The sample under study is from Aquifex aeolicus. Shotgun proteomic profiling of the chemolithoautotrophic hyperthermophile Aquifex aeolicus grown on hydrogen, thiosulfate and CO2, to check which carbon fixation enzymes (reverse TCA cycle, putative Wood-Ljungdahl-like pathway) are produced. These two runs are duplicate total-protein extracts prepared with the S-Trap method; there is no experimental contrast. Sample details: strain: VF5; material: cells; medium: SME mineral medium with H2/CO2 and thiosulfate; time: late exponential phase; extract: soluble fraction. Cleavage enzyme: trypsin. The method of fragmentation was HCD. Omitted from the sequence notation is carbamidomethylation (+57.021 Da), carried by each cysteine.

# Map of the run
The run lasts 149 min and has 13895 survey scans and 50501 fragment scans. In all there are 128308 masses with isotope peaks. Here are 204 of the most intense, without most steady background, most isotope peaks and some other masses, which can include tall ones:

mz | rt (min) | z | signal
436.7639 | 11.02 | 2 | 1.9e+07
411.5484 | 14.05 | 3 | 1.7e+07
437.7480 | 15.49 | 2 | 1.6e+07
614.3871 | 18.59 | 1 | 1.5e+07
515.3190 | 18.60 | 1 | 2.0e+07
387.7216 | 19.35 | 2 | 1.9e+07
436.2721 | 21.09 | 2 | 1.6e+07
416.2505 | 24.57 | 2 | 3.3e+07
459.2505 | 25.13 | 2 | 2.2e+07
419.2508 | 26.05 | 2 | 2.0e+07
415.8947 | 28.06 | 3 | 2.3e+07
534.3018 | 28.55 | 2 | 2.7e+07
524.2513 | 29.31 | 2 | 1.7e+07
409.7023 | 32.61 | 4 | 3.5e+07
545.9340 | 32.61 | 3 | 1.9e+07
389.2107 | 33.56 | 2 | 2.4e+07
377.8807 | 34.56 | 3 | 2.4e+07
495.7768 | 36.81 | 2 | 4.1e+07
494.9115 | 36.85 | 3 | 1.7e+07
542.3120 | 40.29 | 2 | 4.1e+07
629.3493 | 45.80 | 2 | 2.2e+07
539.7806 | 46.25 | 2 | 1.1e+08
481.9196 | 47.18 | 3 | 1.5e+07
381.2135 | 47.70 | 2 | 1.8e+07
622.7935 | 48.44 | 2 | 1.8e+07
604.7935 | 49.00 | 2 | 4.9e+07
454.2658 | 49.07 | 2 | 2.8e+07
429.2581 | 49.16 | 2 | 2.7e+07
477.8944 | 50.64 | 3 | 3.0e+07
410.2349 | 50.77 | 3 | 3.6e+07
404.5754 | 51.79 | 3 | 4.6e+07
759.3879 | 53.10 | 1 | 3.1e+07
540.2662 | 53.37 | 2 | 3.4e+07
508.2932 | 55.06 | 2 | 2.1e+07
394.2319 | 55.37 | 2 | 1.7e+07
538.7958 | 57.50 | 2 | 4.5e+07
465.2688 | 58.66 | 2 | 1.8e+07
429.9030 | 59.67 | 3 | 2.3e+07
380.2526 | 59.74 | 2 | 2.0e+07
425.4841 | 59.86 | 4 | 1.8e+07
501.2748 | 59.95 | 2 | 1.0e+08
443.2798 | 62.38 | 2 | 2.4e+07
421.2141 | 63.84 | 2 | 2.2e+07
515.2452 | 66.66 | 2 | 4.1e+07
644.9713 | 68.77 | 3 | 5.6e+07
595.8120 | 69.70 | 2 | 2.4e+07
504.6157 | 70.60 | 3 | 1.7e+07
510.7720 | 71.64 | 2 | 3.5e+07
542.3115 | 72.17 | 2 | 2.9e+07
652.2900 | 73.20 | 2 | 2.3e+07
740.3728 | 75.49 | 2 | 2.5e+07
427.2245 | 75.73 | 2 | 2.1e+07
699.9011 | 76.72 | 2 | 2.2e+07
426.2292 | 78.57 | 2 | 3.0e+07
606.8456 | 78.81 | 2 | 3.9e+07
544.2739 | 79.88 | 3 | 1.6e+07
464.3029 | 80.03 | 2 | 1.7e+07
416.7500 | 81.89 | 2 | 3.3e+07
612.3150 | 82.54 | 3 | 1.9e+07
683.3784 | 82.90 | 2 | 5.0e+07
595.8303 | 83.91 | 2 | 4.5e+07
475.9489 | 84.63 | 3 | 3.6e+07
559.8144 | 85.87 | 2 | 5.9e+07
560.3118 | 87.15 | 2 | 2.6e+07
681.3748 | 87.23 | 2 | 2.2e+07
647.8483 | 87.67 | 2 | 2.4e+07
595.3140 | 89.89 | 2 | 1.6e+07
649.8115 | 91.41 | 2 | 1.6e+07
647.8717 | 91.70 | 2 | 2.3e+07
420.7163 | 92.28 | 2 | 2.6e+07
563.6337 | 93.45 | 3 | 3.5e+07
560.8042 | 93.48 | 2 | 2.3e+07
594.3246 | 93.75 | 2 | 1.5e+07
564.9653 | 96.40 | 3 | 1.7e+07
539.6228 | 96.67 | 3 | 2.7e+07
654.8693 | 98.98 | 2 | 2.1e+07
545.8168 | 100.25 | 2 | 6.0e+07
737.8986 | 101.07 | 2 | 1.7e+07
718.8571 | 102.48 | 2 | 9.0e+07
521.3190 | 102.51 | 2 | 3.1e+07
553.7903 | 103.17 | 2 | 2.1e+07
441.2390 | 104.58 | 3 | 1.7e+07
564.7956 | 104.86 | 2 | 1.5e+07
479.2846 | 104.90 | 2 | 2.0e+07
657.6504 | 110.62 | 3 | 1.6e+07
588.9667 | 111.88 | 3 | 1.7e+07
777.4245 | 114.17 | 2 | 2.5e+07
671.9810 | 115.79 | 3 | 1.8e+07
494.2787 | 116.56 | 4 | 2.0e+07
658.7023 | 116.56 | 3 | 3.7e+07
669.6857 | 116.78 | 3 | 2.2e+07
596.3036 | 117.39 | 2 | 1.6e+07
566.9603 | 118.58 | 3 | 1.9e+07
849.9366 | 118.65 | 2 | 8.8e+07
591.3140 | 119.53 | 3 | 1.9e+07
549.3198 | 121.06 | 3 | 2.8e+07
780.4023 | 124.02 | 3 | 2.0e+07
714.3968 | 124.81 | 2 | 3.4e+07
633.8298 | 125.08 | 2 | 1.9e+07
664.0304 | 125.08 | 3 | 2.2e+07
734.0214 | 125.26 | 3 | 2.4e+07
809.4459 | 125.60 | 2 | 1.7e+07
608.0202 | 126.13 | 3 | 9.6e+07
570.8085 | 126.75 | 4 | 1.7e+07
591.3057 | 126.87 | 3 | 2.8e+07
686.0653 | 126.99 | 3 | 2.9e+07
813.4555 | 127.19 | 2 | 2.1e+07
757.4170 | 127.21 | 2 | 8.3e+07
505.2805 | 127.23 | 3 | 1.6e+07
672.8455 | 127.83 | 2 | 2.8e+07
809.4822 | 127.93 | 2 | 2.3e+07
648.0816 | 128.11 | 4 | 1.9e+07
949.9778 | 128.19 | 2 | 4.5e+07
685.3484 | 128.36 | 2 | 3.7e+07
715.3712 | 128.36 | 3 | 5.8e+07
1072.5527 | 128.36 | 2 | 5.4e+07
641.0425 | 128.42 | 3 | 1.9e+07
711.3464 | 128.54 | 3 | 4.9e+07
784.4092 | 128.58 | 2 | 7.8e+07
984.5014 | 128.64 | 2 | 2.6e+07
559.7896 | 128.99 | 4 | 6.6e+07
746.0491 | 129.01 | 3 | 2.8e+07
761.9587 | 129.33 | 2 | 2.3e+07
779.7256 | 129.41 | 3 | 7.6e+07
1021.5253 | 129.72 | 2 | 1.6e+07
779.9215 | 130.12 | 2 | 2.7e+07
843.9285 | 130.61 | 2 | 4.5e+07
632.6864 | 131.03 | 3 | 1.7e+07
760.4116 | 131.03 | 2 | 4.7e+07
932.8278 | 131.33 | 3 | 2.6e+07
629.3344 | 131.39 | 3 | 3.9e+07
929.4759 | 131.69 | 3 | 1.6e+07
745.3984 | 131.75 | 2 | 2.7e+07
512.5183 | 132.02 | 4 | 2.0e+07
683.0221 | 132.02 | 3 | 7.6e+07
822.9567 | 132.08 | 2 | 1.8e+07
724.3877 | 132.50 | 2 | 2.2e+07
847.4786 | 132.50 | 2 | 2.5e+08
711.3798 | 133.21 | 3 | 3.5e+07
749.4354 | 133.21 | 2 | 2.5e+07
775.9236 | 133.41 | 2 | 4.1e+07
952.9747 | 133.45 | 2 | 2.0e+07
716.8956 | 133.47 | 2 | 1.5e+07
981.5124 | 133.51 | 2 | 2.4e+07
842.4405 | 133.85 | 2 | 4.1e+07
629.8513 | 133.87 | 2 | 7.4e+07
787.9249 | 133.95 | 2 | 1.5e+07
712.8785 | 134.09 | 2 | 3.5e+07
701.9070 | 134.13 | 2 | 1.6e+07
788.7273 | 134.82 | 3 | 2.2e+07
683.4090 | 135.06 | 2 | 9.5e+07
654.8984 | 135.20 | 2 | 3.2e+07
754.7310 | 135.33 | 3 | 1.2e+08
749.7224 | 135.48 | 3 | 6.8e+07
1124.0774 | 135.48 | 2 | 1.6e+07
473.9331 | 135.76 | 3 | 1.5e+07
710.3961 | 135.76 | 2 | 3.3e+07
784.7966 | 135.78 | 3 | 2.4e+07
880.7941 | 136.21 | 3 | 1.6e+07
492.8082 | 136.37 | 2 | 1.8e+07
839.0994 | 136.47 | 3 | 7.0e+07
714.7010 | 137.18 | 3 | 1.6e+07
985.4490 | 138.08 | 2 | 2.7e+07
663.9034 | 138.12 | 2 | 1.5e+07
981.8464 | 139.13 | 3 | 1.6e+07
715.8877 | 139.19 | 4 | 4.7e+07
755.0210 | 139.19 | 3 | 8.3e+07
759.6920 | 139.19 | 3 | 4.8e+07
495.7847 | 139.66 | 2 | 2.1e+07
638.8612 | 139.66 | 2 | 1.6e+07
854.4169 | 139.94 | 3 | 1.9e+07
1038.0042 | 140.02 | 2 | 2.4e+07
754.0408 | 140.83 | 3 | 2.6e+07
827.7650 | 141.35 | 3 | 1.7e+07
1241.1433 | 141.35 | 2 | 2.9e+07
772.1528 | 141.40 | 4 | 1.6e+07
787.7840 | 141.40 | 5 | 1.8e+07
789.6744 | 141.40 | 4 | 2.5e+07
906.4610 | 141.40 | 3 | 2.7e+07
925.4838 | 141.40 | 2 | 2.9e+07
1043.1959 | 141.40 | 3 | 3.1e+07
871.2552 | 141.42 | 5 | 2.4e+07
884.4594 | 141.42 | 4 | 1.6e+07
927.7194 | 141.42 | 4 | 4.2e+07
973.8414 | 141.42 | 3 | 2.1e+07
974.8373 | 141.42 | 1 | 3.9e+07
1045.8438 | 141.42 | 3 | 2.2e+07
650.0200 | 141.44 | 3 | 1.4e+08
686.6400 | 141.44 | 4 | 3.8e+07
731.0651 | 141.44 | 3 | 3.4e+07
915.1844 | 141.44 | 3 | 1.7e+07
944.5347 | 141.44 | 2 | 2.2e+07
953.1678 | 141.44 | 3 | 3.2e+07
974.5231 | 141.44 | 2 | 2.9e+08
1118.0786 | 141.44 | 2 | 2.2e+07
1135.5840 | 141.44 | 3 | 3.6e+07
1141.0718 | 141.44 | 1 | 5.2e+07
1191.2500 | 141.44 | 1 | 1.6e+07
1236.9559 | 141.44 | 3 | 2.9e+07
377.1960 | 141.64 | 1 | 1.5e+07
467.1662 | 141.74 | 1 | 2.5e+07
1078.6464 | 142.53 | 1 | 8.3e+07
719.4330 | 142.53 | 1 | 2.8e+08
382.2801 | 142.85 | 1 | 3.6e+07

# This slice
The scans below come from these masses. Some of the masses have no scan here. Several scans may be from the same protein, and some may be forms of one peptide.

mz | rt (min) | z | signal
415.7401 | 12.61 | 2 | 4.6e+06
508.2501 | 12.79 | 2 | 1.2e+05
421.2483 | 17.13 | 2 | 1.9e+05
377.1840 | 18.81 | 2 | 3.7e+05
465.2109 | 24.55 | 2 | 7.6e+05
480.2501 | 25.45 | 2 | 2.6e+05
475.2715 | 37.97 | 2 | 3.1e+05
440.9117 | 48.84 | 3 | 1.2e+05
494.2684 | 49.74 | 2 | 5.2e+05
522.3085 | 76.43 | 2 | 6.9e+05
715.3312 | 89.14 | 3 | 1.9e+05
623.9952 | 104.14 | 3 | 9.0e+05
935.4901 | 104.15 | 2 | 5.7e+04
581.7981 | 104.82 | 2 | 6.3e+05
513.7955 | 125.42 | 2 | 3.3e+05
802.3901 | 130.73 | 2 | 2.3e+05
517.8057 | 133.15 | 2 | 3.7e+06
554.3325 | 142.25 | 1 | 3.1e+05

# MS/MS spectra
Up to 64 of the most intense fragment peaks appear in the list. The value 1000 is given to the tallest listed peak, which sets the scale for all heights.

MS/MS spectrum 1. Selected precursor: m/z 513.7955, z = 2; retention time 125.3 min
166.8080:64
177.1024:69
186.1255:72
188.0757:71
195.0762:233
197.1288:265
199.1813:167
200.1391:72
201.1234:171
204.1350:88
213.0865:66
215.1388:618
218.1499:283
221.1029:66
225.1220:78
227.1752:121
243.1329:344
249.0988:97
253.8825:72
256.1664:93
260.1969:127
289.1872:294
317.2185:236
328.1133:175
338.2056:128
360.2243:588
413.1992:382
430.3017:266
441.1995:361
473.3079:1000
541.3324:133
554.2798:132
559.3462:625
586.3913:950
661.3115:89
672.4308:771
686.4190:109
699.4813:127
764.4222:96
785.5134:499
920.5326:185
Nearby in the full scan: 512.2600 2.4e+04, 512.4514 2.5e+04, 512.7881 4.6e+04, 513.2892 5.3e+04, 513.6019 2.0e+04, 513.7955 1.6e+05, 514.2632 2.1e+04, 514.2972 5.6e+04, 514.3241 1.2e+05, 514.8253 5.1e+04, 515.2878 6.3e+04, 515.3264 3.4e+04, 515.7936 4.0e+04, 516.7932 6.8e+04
Fragment ions:
195.0762 b2-18
199.1813 int. LL-28
200.1391 y2-18
201.1234 y2-17
213.0865 b2
218.1499 y2
227.1752 int. LL
256.1664 int. LAA
289.1872 y3
328.1133 b3
360.2243 y4
441.1995 b4
473.3079 y5
554.2798 b5
586.3913 y6
699.4813 y7
Proposed peptides:
1. (-17.03)-QTDLLLAAAK - 0.99
Likely also present: ELIIELGLK (2+, m/z 514.32): b2 243.1329, y2 260.1969, y3 317.2185, y4 430.3017, y5 559.3462, y6 672.4308, y7 785.5134

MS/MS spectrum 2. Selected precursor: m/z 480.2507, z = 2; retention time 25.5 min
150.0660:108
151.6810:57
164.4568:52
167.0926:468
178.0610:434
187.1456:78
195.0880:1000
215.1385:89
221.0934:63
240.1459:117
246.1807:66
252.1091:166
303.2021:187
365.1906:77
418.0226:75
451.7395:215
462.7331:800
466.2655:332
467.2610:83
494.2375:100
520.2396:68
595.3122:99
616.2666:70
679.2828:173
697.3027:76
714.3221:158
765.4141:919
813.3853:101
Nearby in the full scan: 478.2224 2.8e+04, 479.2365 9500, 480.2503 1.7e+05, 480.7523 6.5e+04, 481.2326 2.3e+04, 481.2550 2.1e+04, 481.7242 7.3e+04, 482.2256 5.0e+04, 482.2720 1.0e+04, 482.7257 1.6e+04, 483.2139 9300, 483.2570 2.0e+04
Fragment ions:
167.0926 a2
195.0880 b2
221.0934 int. YG
246.1807 y2
252.1091 b3
303.2021 y3
365.1906 b4
451.7395 y8^2+
466.2655 y4
494.2375 b5
595.3122 y5
714.3221 b7
765.4141 y7
813.3853 b8
Proposed peptides:
1. GHGLEYGVK - 0.99

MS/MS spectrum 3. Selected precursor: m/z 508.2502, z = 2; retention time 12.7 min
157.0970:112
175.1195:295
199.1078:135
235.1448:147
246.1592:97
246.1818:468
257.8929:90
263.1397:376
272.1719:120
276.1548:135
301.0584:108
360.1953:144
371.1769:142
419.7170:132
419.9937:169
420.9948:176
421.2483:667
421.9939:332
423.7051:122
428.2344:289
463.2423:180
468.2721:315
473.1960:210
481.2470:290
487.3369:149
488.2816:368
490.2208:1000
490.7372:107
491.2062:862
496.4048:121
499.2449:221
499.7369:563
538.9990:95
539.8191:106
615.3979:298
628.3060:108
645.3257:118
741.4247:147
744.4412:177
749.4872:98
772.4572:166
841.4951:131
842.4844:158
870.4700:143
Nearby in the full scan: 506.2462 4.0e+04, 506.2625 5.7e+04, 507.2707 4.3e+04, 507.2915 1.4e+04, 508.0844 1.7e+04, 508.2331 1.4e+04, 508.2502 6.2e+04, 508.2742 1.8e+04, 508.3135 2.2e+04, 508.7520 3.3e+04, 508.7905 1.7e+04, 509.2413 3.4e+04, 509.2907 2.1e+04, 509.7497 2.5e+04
Fragment ions:
175.1195 y1
272.1719 y2
371.1769 b3
419.7170 y7-17^2+
428.2344 y7^2+
468.2721 y4-17
499.2449 p-18^2+
499.7369 p-17^2+
628.3060 y5-17
645.3257 y5
Proposed peptides:
1. CPICGRPR - 0.30
2. CPLCGRPR - 0.30
Likely also present: GDPEQIKAR (2+, m/z 507.27): y4 487.3369, y5 615.3979, y6 744.4412, y7 841.4951

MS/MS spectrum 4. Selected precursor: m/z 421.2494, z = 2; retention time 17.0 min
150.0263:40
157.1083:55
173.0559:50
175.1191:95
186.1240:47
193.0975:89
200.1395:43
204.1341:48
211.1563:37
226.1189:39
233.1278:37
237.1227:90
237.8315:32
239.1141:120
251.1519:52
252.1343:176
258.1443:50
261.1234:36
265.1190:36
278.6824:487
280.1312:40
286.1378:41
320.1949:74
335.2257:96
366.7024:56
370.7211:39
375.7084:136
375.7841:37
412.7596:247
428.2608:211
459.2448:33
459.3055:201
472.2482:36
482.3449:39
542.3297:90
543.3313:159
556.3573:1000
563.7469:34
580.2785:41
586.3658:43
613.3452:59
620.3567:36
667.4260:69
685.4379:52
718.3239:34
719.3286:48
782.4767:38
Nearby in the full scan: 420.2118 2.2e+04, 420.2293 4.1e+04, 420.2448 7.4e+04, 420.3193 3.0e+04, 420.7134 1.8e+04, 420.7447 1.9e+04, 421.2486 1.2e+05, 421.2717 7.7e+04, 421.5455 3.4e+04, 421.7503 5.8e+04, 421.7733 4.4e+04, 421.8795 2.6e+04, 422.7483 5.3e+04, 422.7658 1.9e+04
Fragment ions: none
Proposed peptides: no confident match

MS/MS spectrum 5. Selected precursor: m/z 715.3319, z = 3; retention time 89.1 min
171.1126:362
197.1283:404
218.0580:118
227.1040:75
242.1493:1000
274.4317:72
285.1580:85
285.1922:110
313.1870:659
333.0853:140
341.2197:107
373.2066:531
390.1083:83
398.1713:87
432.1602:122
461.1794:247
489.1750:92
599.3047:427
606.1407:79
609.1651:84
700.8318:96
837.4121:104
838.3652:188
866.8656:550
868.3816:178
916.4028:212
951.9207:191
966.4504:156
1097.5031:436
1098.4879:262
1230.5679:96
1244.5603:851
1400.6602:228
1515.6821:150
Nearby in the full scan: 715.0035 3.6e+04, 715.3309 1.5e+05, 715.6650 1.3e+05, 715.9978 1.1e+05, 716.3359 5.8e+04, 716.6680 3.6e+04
Fragment ions:
171.1126 int. AV
218.0580 int. GC
227.1040 int. PE
242.1493 b3
285.1922 a4
313.1870 b4
333.0853 int. GCD
341.2197 int. AVAV
373.2066 y3
390.1083 int. GCDG
599.3047 y5
700.8318 y12^2+
837.4121 y7
838.3652 y14^2+
866.8656 y15^2+
916.4028 y16^2+
951.9207 y17^2+
966.4504 y8
1097.5031 y9
1244.5603 y10
1400.6602 y12
1515.6821 y13
Proposed peptides:
1. AAVAVGCDGVFMETHPEPEK - 0.98

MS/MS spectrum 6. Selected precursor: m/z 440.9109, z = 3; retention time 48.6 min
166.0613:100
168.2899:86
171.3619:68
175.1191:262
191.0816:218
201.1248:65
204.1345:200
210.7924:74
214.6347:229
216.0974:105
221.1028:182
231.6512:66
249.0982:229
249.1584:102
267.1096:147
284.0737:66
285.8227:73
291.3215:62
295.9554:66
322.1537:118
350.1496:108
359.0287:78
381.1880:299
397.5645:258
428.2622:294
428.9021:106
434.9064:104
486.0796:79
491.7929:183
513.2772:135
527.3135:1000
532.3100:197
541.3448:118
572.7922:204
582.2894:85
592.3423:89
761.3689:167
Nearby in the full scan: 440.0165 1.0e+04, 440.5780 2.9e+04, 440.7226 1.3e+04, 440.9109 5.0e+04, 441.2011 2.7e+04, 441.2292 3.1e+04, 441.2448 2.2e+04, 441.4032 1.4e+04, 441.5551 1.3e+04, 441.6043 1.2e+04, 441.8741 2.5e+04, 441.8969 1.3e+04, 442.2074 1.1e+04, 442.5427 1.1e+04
Fragment ions:
175.1191 y1
214.6347 y4^2+
249.0982 b2-18
267.1096 b2
381.1880 b7-18^2+
397.5645 y11^3+
428.2622 y4
434.9064 p-17^3+
491.7929 y9^2+
527.3135 y10^2+
541.3448 y5
761.3689 b7-18
Proposed peptides:
1. EHALRGDLPGVR as its M+1 isotope - 0.85

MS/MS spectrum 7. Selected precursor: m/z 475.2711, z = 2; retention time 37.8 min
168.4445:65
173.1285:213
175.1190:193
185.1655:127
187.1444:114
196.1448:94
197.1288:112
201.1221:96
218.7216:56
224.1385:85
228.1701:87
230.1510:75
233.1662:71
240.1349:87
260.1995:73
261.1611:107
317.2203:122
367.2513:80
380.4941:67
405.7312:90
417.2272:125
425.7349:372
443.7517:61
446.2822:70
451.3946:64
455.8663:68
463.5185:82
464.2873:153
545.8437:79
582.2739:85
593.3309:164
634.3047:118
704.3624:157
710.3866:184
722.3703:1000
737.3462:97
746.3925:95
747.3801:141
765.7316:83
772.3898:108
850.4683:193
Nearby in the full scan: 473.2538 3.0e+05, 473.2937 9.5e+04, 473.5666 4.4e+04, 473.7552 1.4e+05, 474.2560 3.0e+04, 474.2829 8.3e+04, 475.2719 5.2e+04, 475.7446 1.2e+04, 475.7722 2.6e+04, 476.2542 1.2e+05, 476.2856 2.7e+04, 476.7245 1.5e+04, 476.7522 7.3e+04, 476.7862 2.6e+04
Fragment ions:
228.1701 b2
260.1995 y2
317.2203 y3
417.2272 y7-17^2+
425.7349 y7^2+
464.2873 y4
593.3309 y5
704.3624 y6-18
722.3703 y6
850.4683 y7
Proposed peptides:
1. VKEEFGLK - 0.99

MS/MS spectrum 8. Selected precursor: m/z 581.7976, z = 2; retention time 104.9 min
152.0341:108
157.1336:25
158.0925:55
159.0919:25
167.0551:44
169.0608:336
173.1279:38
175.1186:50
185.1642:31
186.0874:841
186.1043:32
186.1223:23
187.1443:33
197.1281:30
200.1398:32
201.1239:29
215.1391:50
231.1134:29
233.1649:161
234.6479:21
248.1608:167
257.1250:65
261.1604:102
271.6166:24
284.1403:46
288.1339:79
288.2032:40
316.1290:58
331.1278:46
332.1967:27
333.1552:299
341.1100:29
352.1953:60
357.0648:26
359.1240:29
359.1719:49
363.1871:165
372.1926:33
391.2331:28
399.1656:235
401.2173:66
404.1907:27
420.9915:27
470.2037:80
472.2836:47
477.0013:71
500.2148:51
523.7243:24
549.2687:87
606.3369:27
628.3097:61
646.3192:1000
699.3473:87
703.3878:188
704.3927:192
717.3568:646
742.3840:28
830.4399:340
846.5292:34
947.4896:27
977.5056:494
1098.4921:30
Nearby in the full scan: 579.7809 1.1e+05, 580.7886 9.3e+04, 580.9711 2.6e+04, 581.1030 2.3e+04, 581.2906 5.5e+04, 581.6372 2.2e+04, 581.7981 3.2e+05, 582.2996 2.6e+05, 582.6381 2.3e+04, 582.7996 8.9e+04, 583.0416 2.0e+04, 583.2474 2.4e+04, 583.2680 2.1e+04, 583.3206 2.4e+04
Fragment ions:
158.0925 a2
159.0919 imm. W
169.0608 b2-17
186.0874 b2
233.1649 int. FL-28
248.1608 y2
261.1604 int. FL
284.1403 int. PW
316.1290 b3-17
332.1967 int. FLA
333.1552 b3
363.1871 y3
399.1656 int. PWD
470.2037 int. APWD
500.2148 int. PWDT
549.2687 y4
628.3097 y5-18
646.3192 y5
699.3473 y6-18
717.3568 y6
830.4399 y7
977.5056 y8
Proposed peptides:
1. GQFLAPWDTK - 0.99

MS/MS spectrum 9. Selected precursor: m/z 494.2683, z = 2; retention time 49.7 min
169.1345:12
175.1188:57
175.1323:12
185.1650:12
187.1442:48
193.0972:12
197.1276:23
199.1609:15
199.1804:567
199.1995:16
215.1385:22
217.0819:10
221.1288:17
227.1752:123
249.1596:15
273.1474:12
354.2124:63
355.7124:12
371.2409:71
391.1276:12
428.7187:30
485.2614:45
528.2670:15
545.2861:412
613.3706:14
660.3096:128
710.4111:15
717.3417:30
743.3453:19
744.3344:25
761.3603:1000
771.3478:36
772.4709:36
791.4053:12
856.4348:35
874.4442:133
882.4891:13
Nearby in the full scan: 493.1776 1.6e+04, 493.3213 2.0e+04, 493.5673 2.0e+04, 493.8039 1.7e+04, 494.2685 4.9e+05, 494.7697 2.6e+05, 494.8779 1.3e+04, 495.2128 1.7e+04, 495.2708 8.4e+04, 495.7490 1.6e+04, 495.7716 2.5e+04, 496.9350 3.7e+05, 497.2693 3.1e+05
Fragment ions:
175.1188 y1
199.1804 a2
227.1752 b2
428.7187 y6-18^2+
485.2614 p-18^2+
743.3453 y5-18
744.3344 y5-17
761.3603 y5
856.4348 y6-18
874.4442 y6
Proposed peptides:
1. LLFEFYR - 0.85

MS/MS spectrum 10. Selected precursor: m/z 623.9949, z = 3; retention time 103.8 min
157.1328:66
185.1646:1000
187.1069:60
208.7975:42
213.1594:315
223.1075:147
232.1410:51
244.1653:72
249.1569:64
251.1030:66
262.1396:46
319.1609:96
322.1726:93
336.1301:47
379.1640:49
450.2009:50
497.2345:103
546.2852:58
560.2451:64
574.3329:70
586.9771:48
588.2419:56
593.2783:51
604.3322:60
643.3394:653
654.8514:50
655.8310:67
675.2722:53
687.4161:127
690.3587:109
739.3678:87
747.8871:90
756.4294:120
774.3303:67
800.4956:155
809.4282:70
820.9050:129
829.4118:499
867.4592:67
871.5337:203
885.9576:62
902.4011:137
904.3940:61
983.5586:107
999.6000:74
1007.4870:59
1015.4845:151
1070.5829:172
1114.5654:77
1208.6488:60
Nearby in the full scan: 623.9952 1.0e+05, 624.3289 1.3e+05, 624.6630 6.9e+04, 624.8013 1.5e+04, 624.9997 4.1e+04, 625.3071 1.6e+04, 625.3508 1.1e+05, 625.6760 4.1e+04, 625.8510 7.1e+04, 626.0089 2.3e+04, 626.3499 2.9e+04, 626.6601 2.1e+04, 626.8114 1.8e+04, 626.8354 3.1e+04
Fragment ions:
185.1646 a2
187.1069 int. SV
213.1594 b2
262.1396 y2
319.1609 y3
322.1726 y7^2+
497.2345 int. PGGLGD
546.2852 y6
604.3322 y12^2+
643.3394 y7
654.8514 y13^2+
690.3587 y14^2+
739.3678 y15-17^2+
747.8871 y15^2+
756.4294 y8
820.9050 y16-17^2+
829.4118 y16^2+
867.4592 y9-17
885.9576 y17^2+
983.5586 y10
1070.5829 y11
1114.5654 b10
Proposed peptides:
1. VIYDATHSVQLPGGLGDK - 0.99

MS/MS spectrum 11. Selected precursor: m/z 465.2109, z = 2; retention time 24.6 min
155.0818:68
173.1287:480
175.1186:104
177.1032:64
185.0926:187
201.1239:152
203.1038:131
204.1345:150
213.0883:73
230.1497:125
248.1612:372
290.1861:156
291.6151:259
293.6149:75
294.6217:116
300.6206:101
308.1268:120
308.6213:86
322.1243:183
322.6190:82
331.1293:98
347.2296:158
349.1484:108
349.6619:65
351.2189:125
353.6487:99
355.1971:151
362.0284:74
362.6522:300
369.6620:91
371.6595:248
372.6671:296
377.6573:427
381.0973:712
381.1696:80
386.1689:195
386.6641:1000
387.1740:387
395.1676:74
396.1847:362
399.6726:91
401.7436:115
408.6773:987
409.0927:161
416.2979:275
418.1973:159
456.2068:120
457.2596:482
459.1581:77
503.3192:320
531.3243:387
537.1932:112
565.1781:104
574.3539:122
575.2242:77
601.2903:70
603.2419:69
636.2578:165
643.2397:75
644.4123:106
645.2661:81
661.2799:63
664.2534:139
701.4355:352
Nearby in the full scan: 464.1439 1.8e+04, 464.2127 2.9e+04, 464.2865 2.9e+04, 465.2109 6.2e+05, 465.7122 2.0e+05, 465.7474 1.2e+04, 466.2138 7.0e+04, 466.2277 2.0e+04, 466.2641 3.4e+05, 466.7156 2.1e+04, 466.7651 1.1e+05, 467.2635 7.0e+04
Fragment ions: none
Proposed peptides: unassigned

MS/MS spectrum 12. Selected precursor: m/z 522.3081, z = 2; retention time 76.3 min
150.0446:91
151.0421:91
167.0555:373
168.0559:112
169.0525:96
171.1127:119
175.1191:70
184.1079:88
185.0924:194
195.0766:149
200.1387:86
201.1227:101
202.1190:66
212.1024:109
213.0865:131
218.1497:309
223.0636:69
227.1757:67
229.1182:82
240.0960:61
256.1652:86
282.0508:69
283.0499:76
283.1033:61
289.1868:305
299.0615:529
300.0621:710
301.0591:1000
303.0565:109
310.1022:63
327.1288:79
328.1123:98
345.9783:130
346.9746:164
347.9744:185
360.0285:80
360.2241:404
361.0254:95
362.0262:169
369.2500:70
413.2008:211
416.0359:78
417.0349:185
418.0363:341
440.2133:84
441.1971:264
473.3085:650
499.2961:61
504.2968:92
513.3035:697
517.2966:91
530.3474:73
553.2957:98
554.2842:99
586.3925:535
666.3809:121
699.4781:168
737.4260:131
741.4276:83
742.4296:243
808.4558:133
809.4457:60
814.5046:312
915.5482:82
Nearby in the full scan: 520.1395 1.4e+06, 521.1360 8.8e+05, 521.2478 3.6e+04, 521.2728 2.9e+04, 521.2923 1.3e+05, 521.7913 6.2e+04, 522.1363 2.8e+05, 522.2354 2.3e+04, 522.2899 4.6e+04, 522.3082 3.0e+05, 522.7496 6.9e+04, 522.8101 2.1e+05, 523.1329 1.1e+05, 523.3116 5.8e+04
Compared with scan 1, this peptide measures about 17.03 Da heavier. Recurring here: that scan's y2, y3, y4, y5, y6 and y7.
Fragment ions:
200.1387 y2-18
201.1227 y2-17
202.1190 a2
212.1024 b2-18
213.0865 b2-17
218.1497 y2
227.1757 int. LL
229.1182 int. DL
256.1652 int. LAA
289.1868 y3
327.1288 b3-18
328.1123 b3-17
360.2241 y4
369.2500 int. LLAA
440.2133 b4-18
441.1971 b4-17
473.3085 y5
513.3035 p-18^2+
553.2957 b5-18
554.2842 b5-17
586.3925 y6
666.3809 b6-18
699.4781 y7
737.4260 b7-18
808.4558 b8-18
809.4457 b8-17
814.5046 y8
915.5482 y9
Proposed peptides:
1. QTDLLLAAAK - 0.99

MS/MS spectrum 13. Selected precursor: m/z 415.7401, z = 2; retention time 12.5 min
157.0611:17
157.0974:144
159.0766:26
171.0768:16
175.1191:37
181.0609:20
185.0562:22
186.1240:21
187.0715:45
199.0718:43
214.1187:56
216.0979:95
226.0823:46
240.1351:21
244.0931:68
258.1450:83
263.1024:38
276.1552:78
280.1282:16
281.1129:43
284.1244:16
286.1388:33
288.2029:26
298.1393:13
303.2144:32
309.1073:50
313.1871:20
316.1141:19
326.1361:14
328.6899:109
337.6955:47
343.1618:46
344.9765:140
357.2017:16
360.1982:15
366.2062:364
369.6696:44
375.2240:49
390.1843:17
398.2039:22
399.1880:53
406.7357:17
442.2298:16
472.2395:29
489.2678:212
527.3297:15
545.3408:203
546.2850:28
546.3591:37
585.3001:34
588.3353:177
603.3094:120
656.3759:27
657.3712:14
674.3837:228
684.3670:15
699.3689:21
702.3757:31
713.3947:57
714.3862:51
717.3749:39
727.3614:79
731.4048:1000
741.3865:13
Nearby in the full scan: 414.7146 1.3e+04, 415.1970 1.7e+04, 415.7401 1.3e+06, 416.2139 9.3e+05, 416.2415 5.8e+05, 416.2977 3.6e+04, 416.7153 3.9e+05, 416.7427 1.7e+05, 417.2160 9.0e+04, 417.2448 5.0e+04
Fragment ions:
157.0974 b2
159.0766 int. GE-28
187.0715 int. GE
258.1450 a3
286.1388 b3
303.2144 y2
316.1141 int. GEE
328.6899 y5-18^2+
337.6955 y5^2+
357.2017 y6-18^2+
366.2062 y6^2+
406.7357 p-18^2+
527.3297 y4-18
545.3408 y4
656.3759 y5-18
674.3837 y5
684.3670 b6
713.3947 y6-18
731.4048 y6
Proposed peptides:
1. VGEELRK - 0.50
2. VGEEIKR - 0.15

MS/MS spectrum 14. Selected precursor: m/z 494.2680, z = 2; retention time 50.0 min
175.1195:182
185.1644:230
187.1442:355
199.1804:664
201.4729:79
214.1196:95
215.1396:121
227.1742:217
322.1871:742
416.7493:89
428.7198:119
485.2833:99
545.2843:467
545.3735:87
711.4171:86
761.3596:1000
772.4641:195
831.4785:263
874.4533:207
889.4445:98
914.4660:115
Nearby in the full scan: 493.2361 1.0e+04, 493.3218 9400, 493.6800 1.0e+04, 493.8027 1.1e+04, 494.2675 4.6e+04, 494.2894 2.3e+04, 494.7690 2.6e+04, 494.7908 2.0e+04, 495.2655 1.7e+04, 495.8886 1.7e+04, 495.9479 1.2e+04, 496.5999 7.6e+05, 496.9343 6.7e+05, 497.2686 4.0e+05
Same precursor as scan 9 and at about the same time. The peaks in common include scan 9's b2, y1, y5 and y6.
Fragment ions:
175.1195 y1
199.1804 a2
227.1742 b2
428.7198 y6-18^2+
485.2833 b4-18
761.3596 y5
874.4533 y6
Proposed peptides:
1. LLFEFYR - 0.90

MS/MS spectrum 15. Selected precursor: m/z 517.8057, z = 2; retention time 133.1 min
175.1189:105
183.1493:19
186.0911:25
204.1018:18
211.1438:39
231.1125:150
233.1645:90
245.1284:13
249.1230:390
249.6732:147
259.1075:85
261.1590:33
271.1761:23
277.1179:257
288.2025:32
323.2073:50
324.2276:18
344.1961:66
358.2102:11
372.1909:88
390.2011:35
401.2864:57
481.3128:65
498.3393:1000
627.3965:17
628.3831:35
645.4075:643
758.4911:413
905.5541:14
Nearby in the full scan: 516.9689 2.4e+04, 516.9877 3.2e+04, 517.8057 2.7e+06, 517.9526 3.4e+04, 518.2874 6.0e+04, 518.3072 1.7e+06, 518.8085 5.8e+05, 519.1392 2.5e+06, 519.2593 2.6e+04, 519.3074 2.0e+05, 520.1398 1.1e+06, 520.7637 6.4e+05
Fragment ions:
175.1189 y1
183.1493 int. PL-28
211.1438 int. PL
233.1645 int. FI-28
245.1284 int. FP
249.1230 a2
249.6732 y4^2+
259.1075 b2-18
261.1590 int. FI
271.1761 y2-17
277.1179 b2
288.2025 y2
323.2073 y5^2+
324.2276 int. PLI
358.2102 int. IFP
372.1909 b3-18
390.2011 b3
401.2864 y3
481.3128 y4-17
498.3393 y4
628.3831 y5-17
645.4075 y5
758.4911 y6
905.5541 y7
Proposed peptides:
1. EFIFPLIR - 0.95

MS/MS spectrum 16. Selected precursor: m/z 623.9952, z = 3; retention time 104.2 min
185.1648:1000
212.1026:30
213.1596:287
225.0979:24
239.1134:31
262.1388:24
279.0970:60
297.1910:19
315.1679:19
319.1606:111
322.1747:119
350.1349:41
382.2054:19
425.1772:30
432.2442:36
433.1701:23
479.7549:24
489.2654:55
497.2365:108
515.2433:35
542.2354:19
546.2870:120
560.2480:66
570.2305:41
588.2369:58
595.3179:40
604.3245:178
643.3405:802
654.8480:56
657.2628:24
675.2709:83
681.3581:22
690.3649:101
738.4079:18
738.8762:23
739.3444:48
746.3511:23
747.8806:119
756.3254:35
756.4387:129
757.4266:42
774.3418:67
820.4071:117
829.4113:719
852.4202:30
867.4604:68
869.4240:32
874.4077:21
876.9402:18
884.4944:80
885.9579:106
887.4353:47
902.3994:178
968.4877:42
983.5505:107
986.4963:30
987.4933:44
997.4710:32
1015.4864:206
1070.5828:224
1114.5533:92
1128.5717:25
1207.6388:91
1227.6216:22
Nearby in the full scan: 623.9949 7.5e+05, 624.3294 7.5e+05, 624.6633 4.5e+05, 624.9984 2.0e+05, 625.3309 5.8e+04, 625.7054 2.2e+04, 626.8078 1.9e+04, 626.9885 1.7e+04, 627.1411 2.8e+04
Same precursor as scan 10 and at about the same time. The peaks in common include scan 10's y10, y11, y12^2+, y13^2+, y14^2+, y15^2+, y16^2+ and y17^2+.
Fragment ions:
185.1648 a2
212.1026 int. PGG
213.1596 b2
225.0979 int. HS
239.1134 int. TH
262.1388 y2
279.0970 int. YD
315.1679 int. SVQ
319.1606 y3
322.1747 y7^2+
350.1349 int. YDA
382.2054 int. PGGLG
425.1772 int. DATH
432.2442 y4
489.2654 y5
497.2365 int. PGGLGD
546.2870 y6
595.3179 y12-18^2+
604.3245 y12^2+
643.3405 y7
654.8480 y13^2+
681.3581 y14-18^2+
690.3649 y14^2+
738.4079 y8-18
738.8762 y15-18^2+
747.8806 y15^2+
820.4071 y16-18^2+
829.4113 y16^2+
867.4604 y9-17
876.9402 y17-18^2+
885.9579 y17^2+
968.4877 b9-18
983.5505 y10
986.4963 b9
1070.5828 y11
1114.5533 b10
1207.6388 y12
Proposed peptides:
1. VIYDATHSVQLPGGLGDK - 0.99

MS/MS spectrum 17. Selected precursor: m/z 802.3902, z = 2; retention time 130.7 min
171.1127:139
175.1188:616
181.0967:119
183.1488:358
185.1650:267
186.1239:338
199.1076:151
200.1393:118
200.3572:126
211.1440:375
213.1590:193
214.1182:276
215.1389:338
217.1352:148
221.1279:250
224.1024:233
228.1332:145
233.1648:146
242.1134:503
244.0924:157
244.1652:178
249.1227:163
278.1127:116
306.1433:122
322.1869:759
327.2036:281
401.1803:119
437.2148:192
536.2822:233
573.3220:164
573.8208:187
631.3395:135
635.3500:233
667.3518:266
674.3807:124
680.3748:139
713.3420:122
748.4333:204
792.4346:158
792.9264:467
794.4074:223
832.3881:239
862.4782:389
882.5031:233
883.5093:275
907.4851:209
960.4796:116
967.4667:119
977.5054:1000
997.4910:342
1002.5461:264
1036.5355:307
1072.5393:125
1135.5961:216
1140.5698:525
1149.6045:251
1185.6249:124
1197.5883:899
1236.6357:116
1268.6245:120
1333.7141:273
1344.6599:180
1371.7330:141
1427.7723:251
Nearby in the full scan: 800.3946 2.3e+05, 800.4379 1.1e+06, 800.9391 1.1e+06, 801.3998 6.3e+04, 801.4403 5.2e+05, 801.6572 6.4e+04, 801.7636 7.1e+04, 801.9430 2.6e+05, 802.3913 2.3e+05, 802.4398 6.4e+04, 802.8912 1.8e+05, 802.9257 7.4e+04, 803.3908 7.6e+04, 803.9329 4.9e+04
Fragment ions:
175.1188 y1
242.1134 b3-18
306.1433 int. TFG
322.1869 y2
327.2036 int. NLV
437.2148 y3
536.2822 y4
635.3500 y5
748.4333 y6
862.4782 y7
960.4796 y8-17
977.5054 y8
1140.5698 y9
1197.5883 y10
1344.6599 y11
Proposed peptides:
1. GTTFGYN(+0.98)NLVVDFR - 0.98

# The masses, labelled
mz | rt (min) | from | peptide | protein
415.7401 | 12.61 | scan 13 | VGEELRK (uncertain) | -
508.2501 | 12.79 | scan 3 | CPICGRPR (only a guess) | rpsZ, if the peptide is right
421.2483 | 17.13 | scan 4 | unassigned | -
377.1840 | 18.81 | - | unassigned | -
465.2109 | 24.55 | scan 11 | unassigned | -
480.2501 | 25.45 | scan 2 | GHGLEYGVK | kdsA
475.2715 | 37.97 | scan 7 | VKEEFGLK | kdsA
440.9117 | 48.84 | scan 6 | EHALRGDLPGVR as its M+1 isotope | rpsZ
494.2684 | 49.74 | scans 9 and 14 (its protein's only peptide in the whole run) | LLFEFYR | NAD-dependent epimerase/dehydratase family protein (A0A9D1CFQ7) (rests on one peptide)
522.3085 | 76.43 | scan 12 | QTDLLLAAAK | kdsA
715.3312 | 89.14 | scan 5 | AAVAVGCDGVFMETHPEPEK | kdsA
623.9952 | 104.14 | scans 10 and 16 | VIYDATHSVQLPGGLGDK | kdsA
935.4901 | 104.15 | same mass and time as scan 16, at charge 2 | VIYDATHSVQLPGGLGDK | kdsA
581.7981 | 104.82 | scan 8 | GQFLAPWDTK | kdsA
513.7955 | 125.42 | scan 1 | (-17.03)-QTDLLLAAAK | kdsA
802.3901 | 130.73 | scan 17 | GTTFGYN(+0.98)NLVVDFR | kdsA
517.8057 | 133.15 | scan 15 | EFIFPLIR | kdsA
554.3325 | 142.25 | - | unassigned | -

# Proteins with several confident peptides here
- Scans 1, 2, 5, 7, 8, 10, 12, 15, 16 and 17: 8 peptides of 2-dehydro-3-deoxyphosphooctonate aldolase (kdsA, O66496). These scans cover residues 57-65, 70-77, 107-116, 126-135, 155-168, 179-196 and 202-229 of its 267 residues.